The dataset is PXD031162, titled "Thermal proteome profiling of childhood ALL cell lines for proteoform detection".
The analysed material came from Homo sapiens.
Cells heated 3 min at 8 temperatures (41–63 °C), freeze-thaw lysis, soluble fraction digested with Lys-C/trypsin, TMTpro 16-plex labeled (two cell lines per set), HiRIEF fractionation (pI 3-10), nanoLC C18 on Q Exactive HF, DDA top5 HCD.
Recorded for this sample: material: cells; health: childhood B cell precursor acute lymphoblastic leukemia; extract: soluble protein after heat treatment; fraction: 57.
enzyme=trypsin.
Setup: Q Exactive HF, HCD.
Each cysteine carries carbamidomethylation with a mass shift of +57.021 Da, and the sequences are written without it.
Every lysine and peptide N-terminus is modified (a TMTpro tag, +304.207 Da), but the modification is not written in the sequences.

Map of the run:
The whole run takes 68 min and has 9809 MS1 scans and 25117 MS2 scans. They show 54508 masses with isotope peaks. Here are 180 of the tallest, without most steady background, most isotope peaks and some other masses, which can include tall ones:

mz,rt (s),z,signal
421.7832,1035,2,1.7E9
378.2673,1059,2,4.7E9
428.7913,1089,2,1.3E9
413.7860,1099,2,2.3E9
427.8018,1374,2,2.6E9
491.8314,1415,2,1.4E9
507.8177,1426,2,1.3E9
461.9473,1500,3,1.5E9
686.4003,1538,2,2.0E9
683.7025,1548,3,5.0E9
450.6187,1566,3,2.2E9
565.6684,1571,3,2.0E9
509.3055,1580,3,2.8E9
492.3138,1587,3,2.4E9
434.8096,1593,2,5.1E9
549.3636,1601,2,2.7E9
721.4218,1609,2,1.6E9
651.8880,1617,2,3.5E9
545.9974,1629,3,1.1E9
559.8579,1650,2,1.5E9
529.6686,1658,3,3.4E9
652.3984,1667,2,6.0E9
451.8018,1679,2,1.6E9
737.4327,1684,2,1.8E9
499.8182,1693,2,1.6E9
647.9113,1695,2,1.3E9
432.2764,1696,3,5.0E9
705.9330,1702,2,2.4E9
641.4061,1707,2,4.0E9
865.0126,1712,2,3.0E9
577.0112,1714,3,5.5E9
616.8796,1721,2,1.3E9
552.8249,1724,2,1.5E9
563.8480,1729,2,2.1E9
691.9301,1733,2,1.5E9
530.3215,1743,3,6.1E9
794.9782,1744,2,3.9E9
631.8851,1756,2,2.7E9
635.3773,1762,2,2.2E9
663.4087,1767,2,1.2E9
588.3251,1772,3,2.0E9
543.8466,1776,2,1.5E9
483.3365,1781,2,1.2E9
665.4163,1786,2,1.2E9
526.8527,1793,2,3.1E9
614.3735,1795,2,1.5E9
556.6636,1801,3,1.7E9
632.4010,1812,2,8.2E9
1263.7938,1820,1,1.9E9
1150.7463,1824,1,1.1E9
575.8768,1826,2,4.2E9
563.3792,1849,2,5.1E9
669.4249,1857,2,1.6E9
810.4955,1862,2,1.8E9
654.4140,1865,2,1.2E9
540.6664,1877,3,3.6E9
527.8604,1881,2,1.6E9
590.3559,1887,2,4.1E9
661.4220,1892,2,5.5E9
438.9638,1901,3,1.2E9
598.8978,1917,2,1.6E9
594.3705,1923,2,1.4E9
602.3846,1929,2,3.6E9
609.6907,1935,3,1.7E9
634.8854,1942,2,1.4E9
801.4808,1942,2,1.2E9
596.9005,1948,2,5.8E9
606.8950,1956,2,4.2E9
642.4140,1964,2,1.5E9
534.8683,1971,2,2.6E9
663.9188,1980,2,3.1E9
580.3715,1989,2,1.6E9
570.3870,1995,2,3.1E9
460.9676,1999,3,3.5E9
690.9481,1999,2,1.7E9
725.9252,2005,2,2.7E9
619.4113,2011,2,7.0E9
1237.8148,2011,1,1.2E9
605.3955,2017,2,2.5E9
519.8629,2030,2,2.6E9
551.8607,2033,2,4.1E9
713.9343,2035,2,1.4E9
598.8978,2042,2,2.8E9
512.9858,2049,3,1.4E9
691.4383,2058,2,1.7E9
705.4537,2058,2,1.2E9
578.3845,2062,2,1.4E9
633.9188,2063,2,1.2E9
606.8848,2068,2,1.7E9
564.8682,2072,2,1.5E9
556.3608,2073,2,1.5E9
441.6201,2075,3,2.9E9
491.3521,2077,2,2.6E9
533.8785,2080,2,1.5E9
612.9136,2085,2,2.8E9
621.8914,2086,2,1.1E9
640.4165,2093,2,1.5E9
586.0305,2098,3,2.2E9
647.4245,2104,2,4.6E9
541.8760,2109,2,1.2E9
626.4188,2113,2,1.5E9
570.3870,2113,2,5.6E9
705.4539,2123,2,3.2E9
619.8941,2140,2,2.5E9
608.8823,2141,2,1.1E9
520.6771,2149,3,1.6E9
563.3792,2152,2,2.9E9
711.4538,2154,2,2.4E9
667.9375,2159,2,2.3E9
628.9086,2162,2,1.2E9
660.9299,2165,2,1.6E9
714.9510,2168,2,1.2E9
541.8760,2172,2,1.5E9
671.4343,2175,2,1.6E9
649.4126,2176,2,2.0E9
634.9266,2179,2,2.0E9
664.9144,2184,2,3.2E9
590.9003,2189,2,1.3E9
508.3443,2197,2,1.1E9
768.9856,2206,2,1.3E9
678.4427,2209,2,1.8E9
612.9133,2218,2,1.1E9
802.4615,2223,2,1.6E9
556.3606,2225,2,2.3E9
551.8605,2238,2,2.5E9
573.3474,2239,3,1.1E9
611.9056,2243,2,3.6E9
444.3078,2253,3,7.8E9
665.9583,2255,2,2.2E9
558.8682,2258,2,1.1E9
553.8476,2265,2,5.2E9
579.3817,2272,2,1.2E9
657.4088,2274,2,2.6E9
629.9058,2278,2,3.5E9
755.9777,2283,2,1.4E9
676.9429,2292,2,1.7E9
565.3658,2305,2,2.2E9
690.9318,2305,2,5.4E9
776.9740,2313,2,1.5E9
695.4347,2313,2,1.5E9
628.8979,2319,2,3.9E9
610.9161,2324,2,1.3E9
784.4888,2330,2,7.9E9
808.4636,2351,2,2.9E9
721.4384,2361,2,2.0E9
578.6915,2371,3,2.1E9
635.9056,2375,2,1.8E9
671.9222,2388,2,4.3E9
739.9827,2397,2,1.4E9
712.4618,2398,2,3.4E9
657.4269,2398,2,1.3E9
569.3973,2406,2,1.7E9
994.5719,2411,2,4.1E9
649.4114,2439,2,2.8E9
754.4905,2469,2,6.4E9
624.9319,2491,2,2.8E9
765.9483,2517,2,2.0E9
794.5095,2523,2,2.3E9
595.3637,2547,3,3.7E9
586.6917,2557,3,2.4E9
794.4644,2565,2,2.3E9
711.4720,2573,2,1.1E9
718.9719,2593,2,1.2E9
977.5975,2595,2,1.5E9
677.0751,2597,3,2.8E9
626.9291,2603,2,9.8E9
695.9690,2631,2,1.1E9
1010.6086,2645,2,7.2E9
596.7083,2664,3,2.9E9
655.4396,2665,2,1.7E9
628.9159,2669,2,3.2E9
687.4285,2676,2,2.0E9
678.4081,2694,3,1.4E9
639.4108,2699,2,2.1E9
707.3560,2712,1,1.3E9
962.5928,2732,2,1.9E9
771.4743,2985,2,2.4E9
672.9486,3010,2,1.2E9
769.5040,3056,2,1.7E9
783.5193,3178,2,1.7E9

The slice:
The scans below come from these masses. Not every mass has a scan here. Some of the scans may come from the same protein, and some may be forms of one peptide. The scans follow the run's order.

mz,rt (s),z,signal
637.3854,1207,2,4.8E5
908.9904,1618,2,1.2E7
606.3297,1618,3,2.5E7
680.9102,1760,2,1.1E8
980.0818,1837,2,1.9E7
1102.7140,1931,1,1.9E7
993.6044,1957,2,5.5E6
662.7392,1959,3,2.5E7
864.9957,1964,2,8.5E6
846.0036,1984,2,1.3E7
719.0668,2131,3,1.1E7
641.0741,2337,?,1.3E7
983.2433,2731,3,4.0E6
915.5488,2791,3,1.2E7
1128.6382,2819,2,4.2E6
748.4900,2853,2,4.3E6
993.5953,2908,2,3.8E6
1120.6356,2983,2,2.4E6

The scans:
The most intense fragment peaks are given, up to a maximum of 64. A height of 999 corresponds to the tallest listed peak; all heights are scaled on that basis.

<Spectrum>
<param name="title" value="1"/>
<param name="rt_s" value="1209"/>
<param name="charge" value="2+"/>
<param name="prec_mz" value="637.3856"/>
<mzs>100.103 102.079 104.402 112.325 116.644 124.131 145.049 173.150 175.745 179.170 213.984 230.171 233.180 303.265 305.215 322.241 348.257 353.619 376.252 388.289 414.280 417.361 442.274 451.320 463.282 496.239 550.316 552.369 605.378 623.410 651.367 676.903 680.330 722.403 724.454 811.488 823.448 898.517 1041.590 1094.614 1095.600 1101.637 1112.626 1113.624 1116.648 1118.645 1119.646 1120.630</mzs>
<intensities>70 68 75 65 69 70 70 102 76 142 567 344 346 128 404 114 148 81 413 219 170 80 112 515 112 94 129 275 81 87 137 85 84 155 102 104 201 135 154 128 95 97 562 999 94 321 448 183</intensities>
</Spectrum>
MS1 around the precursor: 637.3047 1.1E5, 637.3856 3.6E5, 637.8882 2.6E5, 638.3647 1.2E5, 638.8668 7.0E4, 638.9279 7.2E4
Peak assignments:
451.320  y1
376.252  b1
305.215  cleaved tag
552.369  y2
823.448  b6
722.403  b5
348.257  a1
651.367  b4
898.517  y6
550.316  b3
463.282  b2
811.488  y5
724.454  y4
623.410  y3
Match: ASSTATK, very high

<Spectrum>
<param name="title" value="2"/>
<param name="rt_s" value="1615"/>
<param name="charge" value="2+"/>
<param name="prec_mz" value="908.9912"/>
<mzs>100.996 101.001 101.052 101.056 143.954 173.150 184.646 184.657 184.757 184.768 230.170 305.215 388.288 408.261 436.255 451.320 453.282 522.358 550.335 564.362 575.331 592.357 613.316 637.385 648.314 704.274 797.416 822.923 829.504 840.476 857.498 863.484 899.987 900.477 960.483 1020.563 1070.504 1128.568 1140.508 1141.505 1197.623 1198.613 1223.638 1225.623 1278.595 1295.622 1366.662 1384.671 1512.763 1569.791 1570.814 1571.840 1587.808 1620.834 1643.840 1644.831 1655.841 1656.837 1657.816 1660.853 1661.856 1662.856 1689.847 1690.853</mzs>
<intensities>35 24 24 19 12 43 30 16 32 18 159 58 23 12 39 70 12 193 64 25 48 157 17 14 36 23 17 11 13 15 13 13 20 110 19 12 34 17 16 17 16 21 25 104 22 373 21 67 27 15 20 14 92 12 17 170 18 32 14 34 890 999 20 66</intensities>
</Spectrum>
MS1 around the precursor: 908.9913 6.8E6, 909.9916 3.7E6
Peak assignments:
1295.622  b8
522.358  y2
592.357  b2
900.477  parent-NH3²⁺
1225.623  y8
451.320  y1
305.215  cleaved tag
575.331  b2-NH3
436.255  b1
648.314  b8²⁺
564.362  a2
704.274  internal PPAYCD
1278.595  b8-NH3
1366.662  b9
899.987  parent-H2O²⁺
960.483  y5
797.416  y4
613.316  y8²⁺
1128.568  y7
840.476  b5-NH3
637.385  y3
857.498  b5
829.504  a5
408.261  a1
1020.563  b6
Match: MRPPAYCDAK, very high

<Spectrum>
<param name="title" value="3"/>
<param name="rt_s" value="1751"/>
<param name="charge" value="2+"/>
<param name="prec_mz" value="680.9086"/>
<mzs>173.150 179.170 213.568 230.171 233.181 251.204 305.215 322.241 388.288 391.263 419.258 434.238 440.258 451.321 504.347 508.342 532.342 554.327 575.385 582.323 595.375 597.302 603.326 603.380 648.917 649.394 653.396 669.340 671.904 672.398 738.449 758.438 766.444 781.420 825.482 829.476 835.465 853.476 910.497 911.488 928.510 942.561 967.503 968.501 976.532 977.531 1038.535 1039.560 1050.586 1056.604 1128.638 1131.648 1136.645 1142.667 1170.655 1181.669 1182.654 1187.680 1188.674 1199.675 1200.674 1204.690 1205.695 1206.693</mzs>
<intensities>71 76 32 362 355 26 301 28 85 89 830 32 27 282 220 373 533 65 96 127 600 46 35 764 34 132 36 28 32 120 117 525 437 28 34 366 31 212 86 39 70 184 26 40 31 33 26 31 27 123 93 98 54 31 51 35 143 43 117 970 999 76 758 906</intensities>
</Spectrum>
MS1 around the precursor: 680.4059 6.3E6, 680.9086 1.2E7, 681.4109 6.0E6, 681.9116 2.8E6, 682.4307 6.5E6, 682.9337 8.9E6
Peak assignments:
419.258  b1
603.380  b3
595.375  y3
532.342  b2
758.438  y4
766.444  b4
508.342  y2
829.476  y5
305.215  cleaved tag
451.321  y1
504.347  a2
853.476  b5
942.561  y6
672.398  parent-NH3²⁺
738.449  a4
575.385  a3
391.263  a1
910.497  b6
825.482  a5
671.904  parent-H2O²⁺
835.465  b5-H2O
Match: NLAYSGK, very high

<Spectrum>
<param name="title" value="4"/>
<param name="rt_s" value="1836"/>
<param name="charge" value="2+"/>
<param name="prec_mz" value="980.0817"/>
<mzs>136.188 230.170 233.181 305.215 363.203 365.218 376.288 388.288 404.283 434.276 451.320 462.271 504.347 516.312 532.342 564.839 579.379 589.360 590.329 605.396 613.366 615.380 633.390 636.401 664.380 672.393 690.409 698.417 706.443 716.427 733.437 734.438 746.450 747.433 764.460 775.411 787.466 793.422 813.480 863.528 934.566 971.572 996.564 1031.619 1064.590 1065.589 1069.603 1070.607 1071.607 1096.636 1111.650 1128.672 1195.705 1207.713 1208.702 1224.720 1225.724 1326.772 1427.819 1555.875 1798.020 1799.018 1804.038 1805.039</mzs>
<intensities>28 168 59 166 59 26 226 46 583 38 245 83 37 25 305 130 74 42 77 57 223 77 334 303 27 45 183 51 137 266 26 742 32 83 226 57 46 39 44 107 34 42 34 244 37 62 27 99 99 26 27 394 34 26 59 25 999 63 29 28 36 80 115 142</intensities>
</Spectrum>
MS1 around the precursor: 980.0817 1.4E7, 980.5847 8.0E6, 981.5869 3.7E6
Peak assignments:
1225.724  y9
734.438  b4
404.283  b1
1128.672  y8
633.390  b3
532.342  b2
636.401  y3
716.427  b4-H2O
451.320  y1
1031.619  y7
764.460  y4
376.288  a1
613.366  y9²⁺
305.215  cleaved tag
706.443  a4
564.839  y8²⁺
863.528  y5
462.271  internal PPPAV
747.433  y4-NH3
615.380  b3-H2O
590.329  internal PPPAVQ
579.379  y2
1326.772  y10
363.203  internal PPPA
1208.702  y9-NH3
605.396  a3
813.480  b5-H2O
971.572  parent-NH3²⁺
504.347  a2
1195.705  b9
934.566  y6
746.450  y4-H2O
1427.819  y11
1555.875  y12
1111.650  y8-NH3
1096.636  b8
365.218  internal PPAV
516.312  y7²⁺
Match: VQTTPPPAVQGQK, very high

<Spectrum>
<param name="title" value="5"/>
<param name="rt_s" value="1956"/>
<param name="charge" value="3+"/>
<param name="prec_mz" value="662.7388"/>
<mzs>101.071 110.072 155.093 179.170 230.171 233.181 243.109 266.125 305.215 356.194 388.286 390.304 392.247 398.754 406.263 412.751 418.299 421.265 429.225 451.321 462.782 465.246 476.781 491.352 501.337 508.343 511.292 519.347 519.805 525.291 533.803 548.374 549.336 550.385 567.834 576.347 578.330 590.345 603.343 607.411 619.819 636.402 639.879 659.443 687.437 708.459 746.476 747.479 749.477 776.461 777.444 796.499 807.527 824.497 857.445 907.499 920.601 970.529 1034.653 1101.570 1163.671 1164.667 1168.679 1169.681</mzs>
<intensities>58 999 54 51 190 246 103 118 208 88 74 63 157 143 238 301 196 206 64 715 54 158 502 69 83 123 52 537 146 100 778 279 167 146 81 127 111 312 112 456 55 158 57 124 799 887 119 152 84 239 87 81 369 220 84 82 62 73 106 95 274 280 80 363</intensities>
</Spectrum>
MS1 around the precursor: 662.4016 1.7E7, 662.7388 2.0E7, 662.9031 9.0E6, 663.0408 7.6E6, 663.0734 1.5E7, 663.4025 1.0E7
Peak assignments:
110.072  imm H
708.459  y4
687.437  b4
533.803  b7²⁺
451.321  y1
519.347  b2
476.781  b6²⁺
607.411  y3
807.527  y5
590.345  b8²⁺
412.751  b5²⁺
406.263  b1
824.497  b5
305.215  cleaved tag
550.385  y2
659.443  a4
266.125  internal HQ
1034.653  y7
243.109  internal QN
525.291  b7-NH3²⁺
356.194  internal QNL
501.337  b2-H2O
796.499  a5
491.352  a2
101.071  imm Q
639.879  b9²⁺
Match: TIPAHQNLVTGVK, very high

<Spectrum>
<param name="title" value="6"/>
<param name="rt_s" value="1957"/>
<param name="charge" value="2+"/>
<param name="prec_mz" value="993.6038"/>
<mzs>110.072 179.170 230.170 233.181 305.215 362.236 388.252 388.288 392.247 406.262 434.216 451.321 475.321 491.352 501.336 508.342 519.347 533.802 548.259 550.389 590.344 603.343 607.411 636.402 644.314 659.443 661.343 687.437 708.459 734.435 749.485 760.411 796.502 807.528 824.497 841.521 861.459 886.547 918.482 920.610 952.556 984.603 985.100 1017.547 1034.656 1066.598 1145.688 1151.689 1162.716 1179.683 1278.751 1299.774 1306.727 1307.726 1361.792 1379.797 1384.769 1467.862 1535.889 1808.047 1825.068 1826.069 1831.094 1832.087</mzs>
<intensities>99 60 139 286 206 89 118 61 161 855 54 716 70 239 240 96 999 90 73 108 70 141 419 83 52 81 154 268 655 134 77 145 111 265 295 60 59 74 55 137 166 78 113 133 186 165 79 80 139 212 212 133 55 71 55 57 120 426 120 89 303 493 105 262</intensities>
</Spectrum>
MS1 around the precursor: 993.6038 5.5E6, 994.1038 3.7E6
Same neutral mass as scan 5, in a different charge state and at about the same time. Recurring here: that scan's b7²⁺, b8²⁺, y1, y2, y3, y4, y5 and y7.
Peak assignments:
519.347  b2
406.262  b1
451.321  y1
708.459  y4
1467.862  y11
607.411  y3
824.497  b5
687.437  b4
807.528  y5
501.336  b2-H2O
491.352  a2
1179.683  b8
1278.751  b9
305.215  cleaved tag
1034.656  y7
952.556  b6
1066.598  b7
661.343  internal PAHQNL
1162.716  y8
920.610  y6
734.435  y11²⁺
1299.774  y9
1535.889  b12
985.100  parent-NH3²⁺
796.502  a5
550.389  y2
110.072  imm H
533.802  b7²⁺
659.443  a4
1151.689  a8
1145.688  y8-NH3
984.603  parent-H2O²⁺
548.259  internal PAHQN
590.344  b8²⁺
1379.797  b10
1361.792  b10-H2O
434.216  internal PAHQ
Match: TIPAHQNLVTGVK, very high

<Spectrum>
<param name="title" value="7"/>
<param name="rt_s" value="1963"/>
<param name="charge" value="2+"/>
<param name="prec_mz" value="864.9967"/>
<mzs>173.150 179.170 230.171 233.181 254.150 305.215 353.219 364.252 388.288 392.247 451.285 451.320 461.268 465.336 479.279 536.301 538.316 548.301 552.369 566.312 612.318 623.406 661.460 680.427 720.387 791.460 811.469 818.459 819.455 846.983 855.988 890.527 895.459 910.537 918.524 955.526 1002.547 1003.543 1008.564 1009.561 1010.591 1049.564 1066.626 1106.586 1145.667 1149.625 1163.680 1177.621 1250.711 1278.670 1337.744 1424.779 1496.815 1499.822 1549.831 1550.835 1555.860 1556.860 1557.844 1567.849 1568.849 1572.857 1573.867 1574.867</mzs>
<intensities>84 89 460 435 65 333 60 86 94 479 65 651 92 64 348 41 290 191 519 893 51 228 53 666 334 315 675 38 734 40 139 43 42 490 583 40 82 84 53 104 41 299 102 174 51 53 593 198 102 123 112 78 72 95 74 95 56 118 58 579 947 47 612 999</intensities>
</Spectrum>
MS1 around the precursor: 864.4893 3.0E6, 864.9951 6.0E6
Peak assignments:
566.312  b3
819.455  b6
811.469  y5
680.427  y4
451.320  y1
1163.680  y9
918.524  b7
552.369  y2
910.537  y6
392.247  b1
479.279  b2
720.387  b5
305.215  cleaved tag
791.460  a6
1049.564  b8
538.316  a3
623.406  y3
1177.621  b10
548.301  b3-H2O
1106.586  b9
855.988  parent-H2O²⁺
1278.670  b11
1337.744  y11
1066.626  y8
1250.711  y10
461.268  b2-H2O
364.252  a1
451.285  a2
254.150  internal PGV
353.219  internal PGVV
1149.625  a10
1145.667  y9-H2O
890.527  a7
Match: SSSPGVVMGATK, very high

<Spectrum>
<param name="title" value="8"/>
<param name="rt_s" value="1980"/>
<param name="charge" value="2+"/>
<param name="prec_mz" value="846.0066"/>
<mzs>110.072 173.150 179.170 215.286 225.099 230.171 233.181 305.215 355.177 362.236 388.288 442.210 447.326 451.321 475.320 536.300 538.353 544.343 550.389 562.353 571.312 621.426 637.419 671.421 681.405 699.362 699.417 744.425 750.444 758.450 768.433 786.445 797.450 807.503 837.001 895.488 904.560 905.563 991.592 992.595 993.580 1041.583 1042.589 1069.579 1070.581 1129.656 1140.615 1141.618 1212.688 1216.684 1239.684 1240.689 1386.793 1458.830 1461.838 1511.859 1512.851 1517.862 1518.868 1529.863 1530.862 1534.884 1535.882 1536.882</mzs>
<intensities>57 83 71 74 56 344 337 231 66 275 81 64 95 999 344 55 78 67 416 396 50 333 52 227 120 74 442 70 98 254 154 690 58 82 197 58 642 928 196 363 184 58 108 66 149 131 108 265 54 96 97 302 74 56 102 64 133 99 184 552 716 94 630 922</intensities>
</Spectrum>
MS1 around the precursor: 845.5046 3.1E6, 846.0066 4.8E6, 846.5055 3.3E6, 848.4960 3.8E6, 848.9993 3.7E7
Peak assignments:
451.321  y1
905.563  y5 iso1
786.445  b5
904.560  y5
699.417  b4
550.389  y2
562.353  b3
992.595  y6 iso1
475.320  b2
621.426  y3
1240.689  b9 iso1
362.236  b1
1141.618  b8 iso1
758.450  a5
305.215  cleaved tag
671.421  a4
991.592  y6
768.433  b5-H2O
1070.581  b7 iso1
681.405  b4-H2O
1042.589  a7 iso1
1140.615  b8
1239.684  b9
447.326  a2
807.503  y4
544.343  b3-H2O
1069.579  b7
355.177  internal PWA
442.210  internal SPWA
1041.583  a7
110.072  imm H
Match: GLSHSPWAVK selected as M+1, very high

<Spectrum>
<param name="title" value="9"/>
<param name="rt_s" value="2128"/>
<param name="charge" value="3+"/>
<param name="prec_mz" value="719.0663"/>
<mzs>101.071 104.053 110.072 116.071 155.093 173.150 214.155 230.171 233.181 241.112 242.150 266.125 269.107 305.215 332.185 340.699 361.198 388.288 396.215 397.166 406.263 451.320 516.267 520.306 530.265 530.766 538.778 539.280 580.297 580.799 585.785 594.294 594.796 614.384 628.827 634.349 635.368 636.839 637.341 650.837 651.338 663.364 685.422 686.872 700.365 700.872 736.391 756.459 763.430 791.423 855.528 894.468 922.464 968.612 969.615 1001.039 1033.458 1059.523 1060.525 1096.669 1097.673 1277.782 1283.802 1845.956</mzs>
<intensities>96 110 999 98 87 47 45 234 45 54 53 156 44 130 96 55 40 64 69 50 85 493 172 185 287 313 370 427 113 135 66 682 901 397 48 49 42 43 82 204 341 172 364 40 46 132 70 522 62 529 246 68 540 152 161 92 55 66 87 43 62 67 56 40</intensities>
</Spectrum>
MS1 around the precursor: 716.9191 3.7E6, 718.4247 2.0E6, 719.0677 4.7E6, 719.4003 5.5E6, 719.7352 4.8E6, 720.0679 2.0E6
Peak assignments:
110.072  imm H
594.796  b7²⁺ iso1
594.294  b7²⁺
922.464  b5
791.423  b4
756.459  y4
451.320  y1
614.384  y2
685.422  y3
530.766  b6²⁺ iso1
530.265  b6²⁺
855.528  y5
650.837  b8²⁺
520.306  b2
663.364  b3
969.615  y6 iso1
266.125  internal HQ
968.612  y6
305.215  cleaved tag
104.053  imm M
101.071  imm Q
1060.525  b6 iso1
406.263  b1
894.468  a5
1059.523  b6
585.785  b7-NH3²⁺
763.430  a4
241.112  internal MH-CO
242.150  internal QL
397.166  internal QMH
700.365  b9²⁺
214.155  internal QL-CO
269.107  internal MH
1096.669  y7
635.368  a3
Match: TNE[Methyl]QMHQLVAAYK, high

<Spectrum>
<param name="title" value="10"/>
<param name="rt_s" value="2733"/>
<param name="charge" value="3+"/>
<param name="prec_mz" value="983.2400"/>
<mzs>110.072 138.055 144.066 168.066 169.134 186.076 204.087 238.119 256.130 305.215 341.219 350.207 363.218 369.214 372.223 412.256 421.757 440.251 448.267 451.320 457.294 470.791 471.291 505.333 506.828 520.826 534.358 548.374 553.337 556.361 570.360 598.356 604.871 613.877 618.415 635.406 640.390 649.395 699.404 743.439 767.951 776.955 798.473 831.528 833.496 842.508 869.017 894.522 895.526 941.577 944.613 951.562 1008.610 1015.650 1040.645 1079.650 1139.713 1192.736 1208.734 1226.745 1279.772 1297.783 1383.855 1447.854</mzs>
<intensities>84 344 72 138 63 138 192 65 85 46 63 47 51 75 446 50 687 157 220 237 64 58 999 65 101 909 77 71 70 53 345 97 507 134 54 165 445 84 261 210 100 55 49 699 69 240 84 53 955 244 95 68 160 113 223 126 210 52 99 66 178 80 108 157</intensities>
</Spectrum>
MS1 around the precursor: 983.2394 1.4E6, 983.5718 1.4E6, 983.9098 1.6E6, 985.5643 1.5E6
Peak assignments: no assignments
Match: none found

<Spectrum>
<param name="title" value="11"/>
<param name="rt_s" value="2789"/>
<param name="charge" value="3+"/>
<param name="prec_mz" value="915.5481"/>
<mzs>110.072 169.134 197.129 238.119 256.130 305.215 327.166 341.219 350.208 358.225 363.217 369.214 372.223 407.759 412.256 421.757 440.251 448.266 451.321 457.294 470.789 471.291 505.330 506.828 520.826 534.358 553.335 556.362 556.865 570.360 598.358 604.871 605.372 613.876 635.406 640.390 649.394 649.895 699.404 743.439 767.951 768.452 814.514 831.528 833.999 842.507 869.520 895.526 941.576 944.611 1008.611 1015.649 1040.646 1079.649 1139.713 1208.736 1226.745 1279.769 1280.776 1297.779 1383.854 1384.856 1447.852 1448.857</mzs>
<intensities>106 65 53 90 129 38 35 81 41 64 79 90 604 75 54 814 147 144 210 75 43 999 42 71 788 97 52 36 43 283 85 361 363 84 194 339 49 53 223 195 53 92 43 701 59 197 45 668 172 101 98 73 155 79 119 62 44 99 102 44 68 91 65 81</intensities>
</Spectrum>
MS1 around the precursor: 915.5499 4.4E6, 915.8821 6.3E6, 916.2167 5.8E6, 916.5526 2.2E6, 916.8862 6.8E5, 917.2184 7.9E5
Peak assignments:
471.291  b6²⁺
421.757  b5²⁺
520.826  b7²⁺
831.528  y5-CH4SO
895.526  y5
372.223  b4²⁺
605.372  b9-H2O²⁺ iso1
604.871  b9-H2O²⁺
640.390  b10-H2O²⁺
570.360  b8²⁺
699.404  y3
451.321  y1
842.507  b5
743.439  b4
635.406  y3-CH4SO
941.576  b6
1040.646  b7
440.251  internal PSAIA
448.266  y5²⁺
256.130  internal SAP
1139.713  b8
110.072  imm H
1280.776  b10-H2O iso1
944.611  y6-CH4SO
1279.769  b10-H2O
1008.611  y6
534.358  y2-CH4SO
768.452  b13-H2O²⁺ iso1
1384.856  y11-CH4SO iso1
369.214  internal PSAI
238.119  internal SAP-H2O
598.358  y2
613.876  b9²⁺
1448.857  y11 iso1
363.217  b4-H2O²⁺
1079.649  y7
1015.649  y7-CH4SO
1383.854  y11-CH4SO
1447.852  y11
169.134  internal PV-CO
1208.736  b9-H2O
197.129  internal PV
767.951  b13-H2O²⁺
649.895  b10²⁺ iso1
553.335  internal PSAIAL
649.394  b10²⁺
1297.779  b10
1226.745  b9
814.514  a5
505.330  b2
350.208  y3²⁺
305.215  cleaved tag
327.166  internal APSA
Match: TVTHVVVVSAPSAIALPVTM[Oxidation]K, very high

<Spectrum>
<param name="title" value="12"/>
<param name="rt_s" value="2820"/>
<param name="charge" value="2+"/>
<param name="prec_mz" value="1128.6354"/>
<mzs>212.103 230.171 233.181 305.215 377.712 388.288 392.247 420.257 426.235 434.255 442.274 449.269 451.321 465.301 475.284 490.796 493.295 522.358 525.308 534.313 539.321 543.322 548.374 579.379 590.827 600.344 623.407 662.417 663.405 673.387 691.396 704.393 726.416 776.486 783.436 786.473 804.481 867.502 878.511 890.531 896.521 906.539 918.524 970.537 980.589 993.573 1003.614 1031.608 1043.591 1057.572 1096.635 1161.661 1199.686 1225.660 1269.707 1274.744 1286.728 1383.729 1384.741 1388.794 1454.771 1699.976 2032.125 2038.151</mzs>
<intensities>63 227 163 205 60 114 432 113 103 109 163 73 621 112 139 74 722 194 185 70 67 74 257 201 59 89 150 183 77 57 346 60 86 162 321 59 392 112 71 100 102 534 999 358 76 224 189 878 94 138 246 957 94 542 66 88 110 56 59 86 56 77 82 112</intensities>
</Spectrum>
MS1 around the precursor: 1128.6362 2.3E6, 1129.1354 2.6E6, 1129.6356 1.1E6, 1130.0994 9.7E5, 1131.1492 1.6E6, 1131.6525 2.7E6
Peak assignments:
918.524  b6
1161.661  y8-CH4SO
1031.608  b7
493.295  b2
451.321  y1
1225.660  y8
906.539  y5-CH4SO
392.247  b1
804.481  b5
970.537  y5
691.396  b4
783.436  y11²⁺
1096.635  parent-CH4SO²⁺
993.573  y6-CH4SO
305.215  cleaved tag
579.379  y2
1003.614  a7
662.417  y3-CH4SO
776.486  a5
475.284  b2-H2O
1057.572  y6
465.301  a2
1286.728  b10
426.235  internal PTIN
890.531  a6
1199.686  b9
1274.744  y9-CH4SO
726.416  y3
1388.794  y10-CH4SO
1699.976  y13-CH4SO
663.405  a4
539.321  internal PTINI
1269.707  b10-NH3
786.473  b5-H2O
673.387  b4-H2O
Match: STPTINIPASPFM[Oxidation]QK, very high

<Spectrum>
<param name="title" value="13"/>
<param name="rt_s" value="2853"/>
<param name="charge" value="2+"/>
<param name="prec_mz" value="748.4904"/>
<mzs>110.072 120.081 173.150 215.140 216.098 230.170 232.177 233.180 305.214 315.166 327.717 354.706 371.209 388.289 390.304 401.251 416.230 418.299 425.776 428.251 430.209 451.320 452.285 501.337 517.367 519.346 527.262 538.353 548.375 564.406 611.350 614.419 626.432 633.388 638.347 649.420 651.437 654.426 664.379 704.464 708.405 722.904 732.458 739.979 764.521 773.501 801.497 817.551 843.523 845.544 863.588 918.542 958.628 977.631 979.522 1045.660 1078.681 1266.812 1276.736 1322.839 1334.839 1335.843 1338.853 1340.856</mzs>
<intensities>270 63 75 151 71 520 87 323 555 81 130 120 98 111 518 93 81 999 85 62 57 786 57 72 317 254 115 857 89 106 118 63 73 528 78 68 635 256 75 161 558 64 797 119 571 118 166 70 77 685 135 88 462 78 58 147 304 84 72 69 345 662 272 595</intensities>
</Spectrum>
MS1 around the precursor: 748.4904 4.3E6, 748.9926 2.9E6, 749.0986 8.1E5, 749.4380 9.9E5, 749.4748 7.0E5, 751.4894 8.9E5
Peak assignments:
418.299  b1
538.353  y2
732.458  b4
451.320  y1
845.544  b5
651.437  y3
764.521  y4
305.214  cleaved tag
633.388  b3
390.304  a1
958.628  b6
1078.681  y7
519.346  b2
704.464  a4
1045.660  b7
863.588  y5
739.979  parent-NH3²⁺
315.166  internal TNV
977.631  y6
501.337  b2-H2O
216.098  internal TN
817.551  a5
428.251  internal TNVL
Match: ITNVLLSK, very high

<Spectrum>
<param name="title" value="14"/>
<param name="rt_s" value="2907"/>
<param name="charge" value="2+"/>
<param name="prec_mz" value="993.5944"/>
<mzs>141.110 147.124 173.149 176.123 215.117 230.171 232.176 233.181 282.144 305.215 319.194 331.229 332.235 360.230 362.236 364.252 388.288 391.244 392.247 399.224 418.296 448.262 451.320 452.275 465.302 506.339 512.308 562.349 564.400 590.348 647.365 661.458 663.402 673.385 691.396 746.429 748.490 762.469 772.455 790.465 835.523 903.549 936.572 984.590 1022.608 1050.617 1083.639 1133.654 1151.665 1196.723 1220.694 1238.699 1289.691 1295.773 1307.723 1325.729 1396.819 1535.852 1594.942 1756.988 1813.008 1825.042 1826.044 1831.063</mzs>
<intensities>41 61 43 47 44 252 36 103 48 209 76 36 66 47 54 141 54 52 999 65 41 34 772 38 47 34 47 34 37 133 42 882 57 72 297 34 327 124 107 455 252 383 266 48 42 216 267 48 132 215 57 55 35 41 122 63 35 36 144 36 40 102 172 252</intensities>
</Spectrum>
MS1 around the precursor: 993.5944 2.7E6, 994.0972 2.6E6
Peak assignments:
392.247  b1
661.458  y3
451.320  y1
790.465  b5
903.549  b6
748.490  y4
691.396  b4
1083.639  y7
936.572  y6
835.523  y5
1050.617  b7
1196.723  y8
305.215  cleaved tag
1594.942  y12
364.252  a1
590.348  b3
1151.665  b8
762.469  a5
1307.723  b10-H2O
772.455  b5-H2O
673.385  b4-H2O
399.224  internal PTTV
1325.729  b10
1220.694  b9-H2O
663.402  a4
1238.699  b9
984.590  parent-H2O²⁺
1133.654  b8-H2O
512.308  internal PTTVL
360.230  internal VLF
564.400  y2
562.349  a3
Match: SPTTVLFTSSPIK, very high

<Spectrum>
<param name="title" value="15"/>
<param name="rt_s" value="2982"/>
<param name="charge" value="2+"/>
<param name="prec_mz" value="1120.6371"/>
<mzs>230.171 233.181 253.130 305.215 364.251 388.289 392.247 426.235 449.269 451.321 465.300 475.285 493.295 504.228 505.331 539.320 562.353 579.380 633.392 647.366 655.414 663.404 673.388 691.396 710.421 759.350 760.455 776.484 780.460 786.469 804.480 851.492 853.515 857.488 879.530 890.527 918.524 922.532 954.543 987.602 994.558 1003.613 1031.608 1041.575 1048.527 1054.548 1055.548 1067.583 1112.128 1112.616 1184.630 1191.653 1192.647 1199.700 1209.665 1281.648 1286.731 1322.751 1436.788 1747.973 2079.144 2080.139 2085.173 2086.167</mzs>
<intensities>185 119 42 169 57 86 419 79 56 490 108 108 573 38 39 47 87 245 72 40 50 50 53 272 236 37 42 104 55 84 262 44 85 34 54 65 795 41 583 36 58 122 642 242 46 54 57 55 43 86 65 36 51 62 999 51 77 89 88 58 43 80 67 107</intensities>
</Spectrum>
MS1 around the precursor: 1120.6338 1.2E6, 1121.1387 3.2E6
Against scan 12, the neutral mass is about 16.00 Da lighter. Shared peaks include scan 12's b4, b5, b6, b7, b9, b10, y1 and y2. Shifted by that mass: that scan's y3 to 710.421, y5 to 954.543, y6 to 1041.575, y8 to 1209.665.
Peak assignments:
1209.665  y8
918.524  b6
1031.608  b7
954.543  y5
493.295  b2
451.321  y1
392.247  b1
691.396  b4
804.480  b5
579.380  y2
1041.575  y6
710.421  y3
305.215  cleaved tag
1003.613  a7
465.300  a2
475.285  b2-H2O
776.484  a5
1322.751  y9
1436.788  y10
562.353  a3
1112.616  y7
786.469  b5-H2O
426.235  internal PTIN
1286.731  b10
890.527  a6
1199.700  b9
1747.973  y13
364.251  a1
673.388  b4-H2O
1192.647  y8-NH3
663.404  a4
539.320  internal PTINI
1112.128  parent-NH3²⁺
504.228  internal PFMQ
1191.653  y8-H2O
857.488  y4
Match: STPTINIPASPFMQK, very high

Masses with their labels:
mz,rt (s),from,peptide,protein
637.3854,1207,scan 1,ASSTATK,PRPF4
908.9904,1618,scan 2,MRPPAYCDAK,ANXA6
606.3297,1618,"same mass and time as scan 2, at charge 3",MRPPAYCDAK,ANXA6
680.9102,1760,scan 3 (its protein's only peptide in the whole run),NLAYSGK,PSMD10 (rests on one peptide)
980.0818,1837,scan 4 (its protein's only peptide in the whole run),VQTTPPPAVQGQK,AAK1 (rests on one peptide)
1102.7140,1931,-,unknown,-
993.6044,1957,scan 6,TIPAHQNLVTGVK,PRPF4 (or a close relative)
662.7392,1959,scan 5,TIPAHQNLVTGVK,PRPF4 (or a close relative)
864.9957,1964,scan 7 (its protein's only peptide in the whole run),SSSPGVVMGATK,AP4B1 (rests on one peptide)
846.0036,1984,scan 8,GLSHSPWAVK selected as M+1,PBK
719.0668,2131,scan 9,TNE[Methyl]QMHQLVAAYK,ANXA6
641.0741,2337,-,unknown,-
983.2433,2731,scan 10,unknown,-
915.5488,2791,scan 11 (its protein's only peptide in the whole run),TVTHVVVVSAPSAIALPVTM[Oxidation]K,ELF2 (rests on one peptide)
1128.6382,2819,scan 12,STPTINIPASPFM[Oxidation]QK,PBK
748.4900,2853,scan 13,ITNVLLSK,RFX7
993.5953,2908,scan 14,SPTTVLFTSSPIK,RFX7
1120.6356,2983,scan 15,STPTINIPASPFMQK,PBK

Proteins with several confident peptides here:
- Scans 1, 5 and 6: 2 peptides of Isoform 2 of U4/U6 small nuclear ribonucleoprotein Prp4 (PRPF4, O43172-2). These scans cover residues 6-12 and 443-455 of its 521 residues. 1 of the peptides could also come from a close relative.
- Scans 2 and 9: 2 peptides of Annexin A6 (ANXA6, P08133). These scans cover residues 90-99 and 123-135 of its 673 residues.
- Scans 8, 12 and 15: 2 peptides of Lymphokine-activated killer T-cell-originated protein kinase (PBK, Q96KB5). These scans cover residues 23-37 and 55-64 of its 322 residues.
- Scans 13 and 14: 2 peptides of DNA-binding protein RFX7 (RFX7, Q2KHR2). These scans cover residues 446-458 and 1249-1256 of its 1460 residues.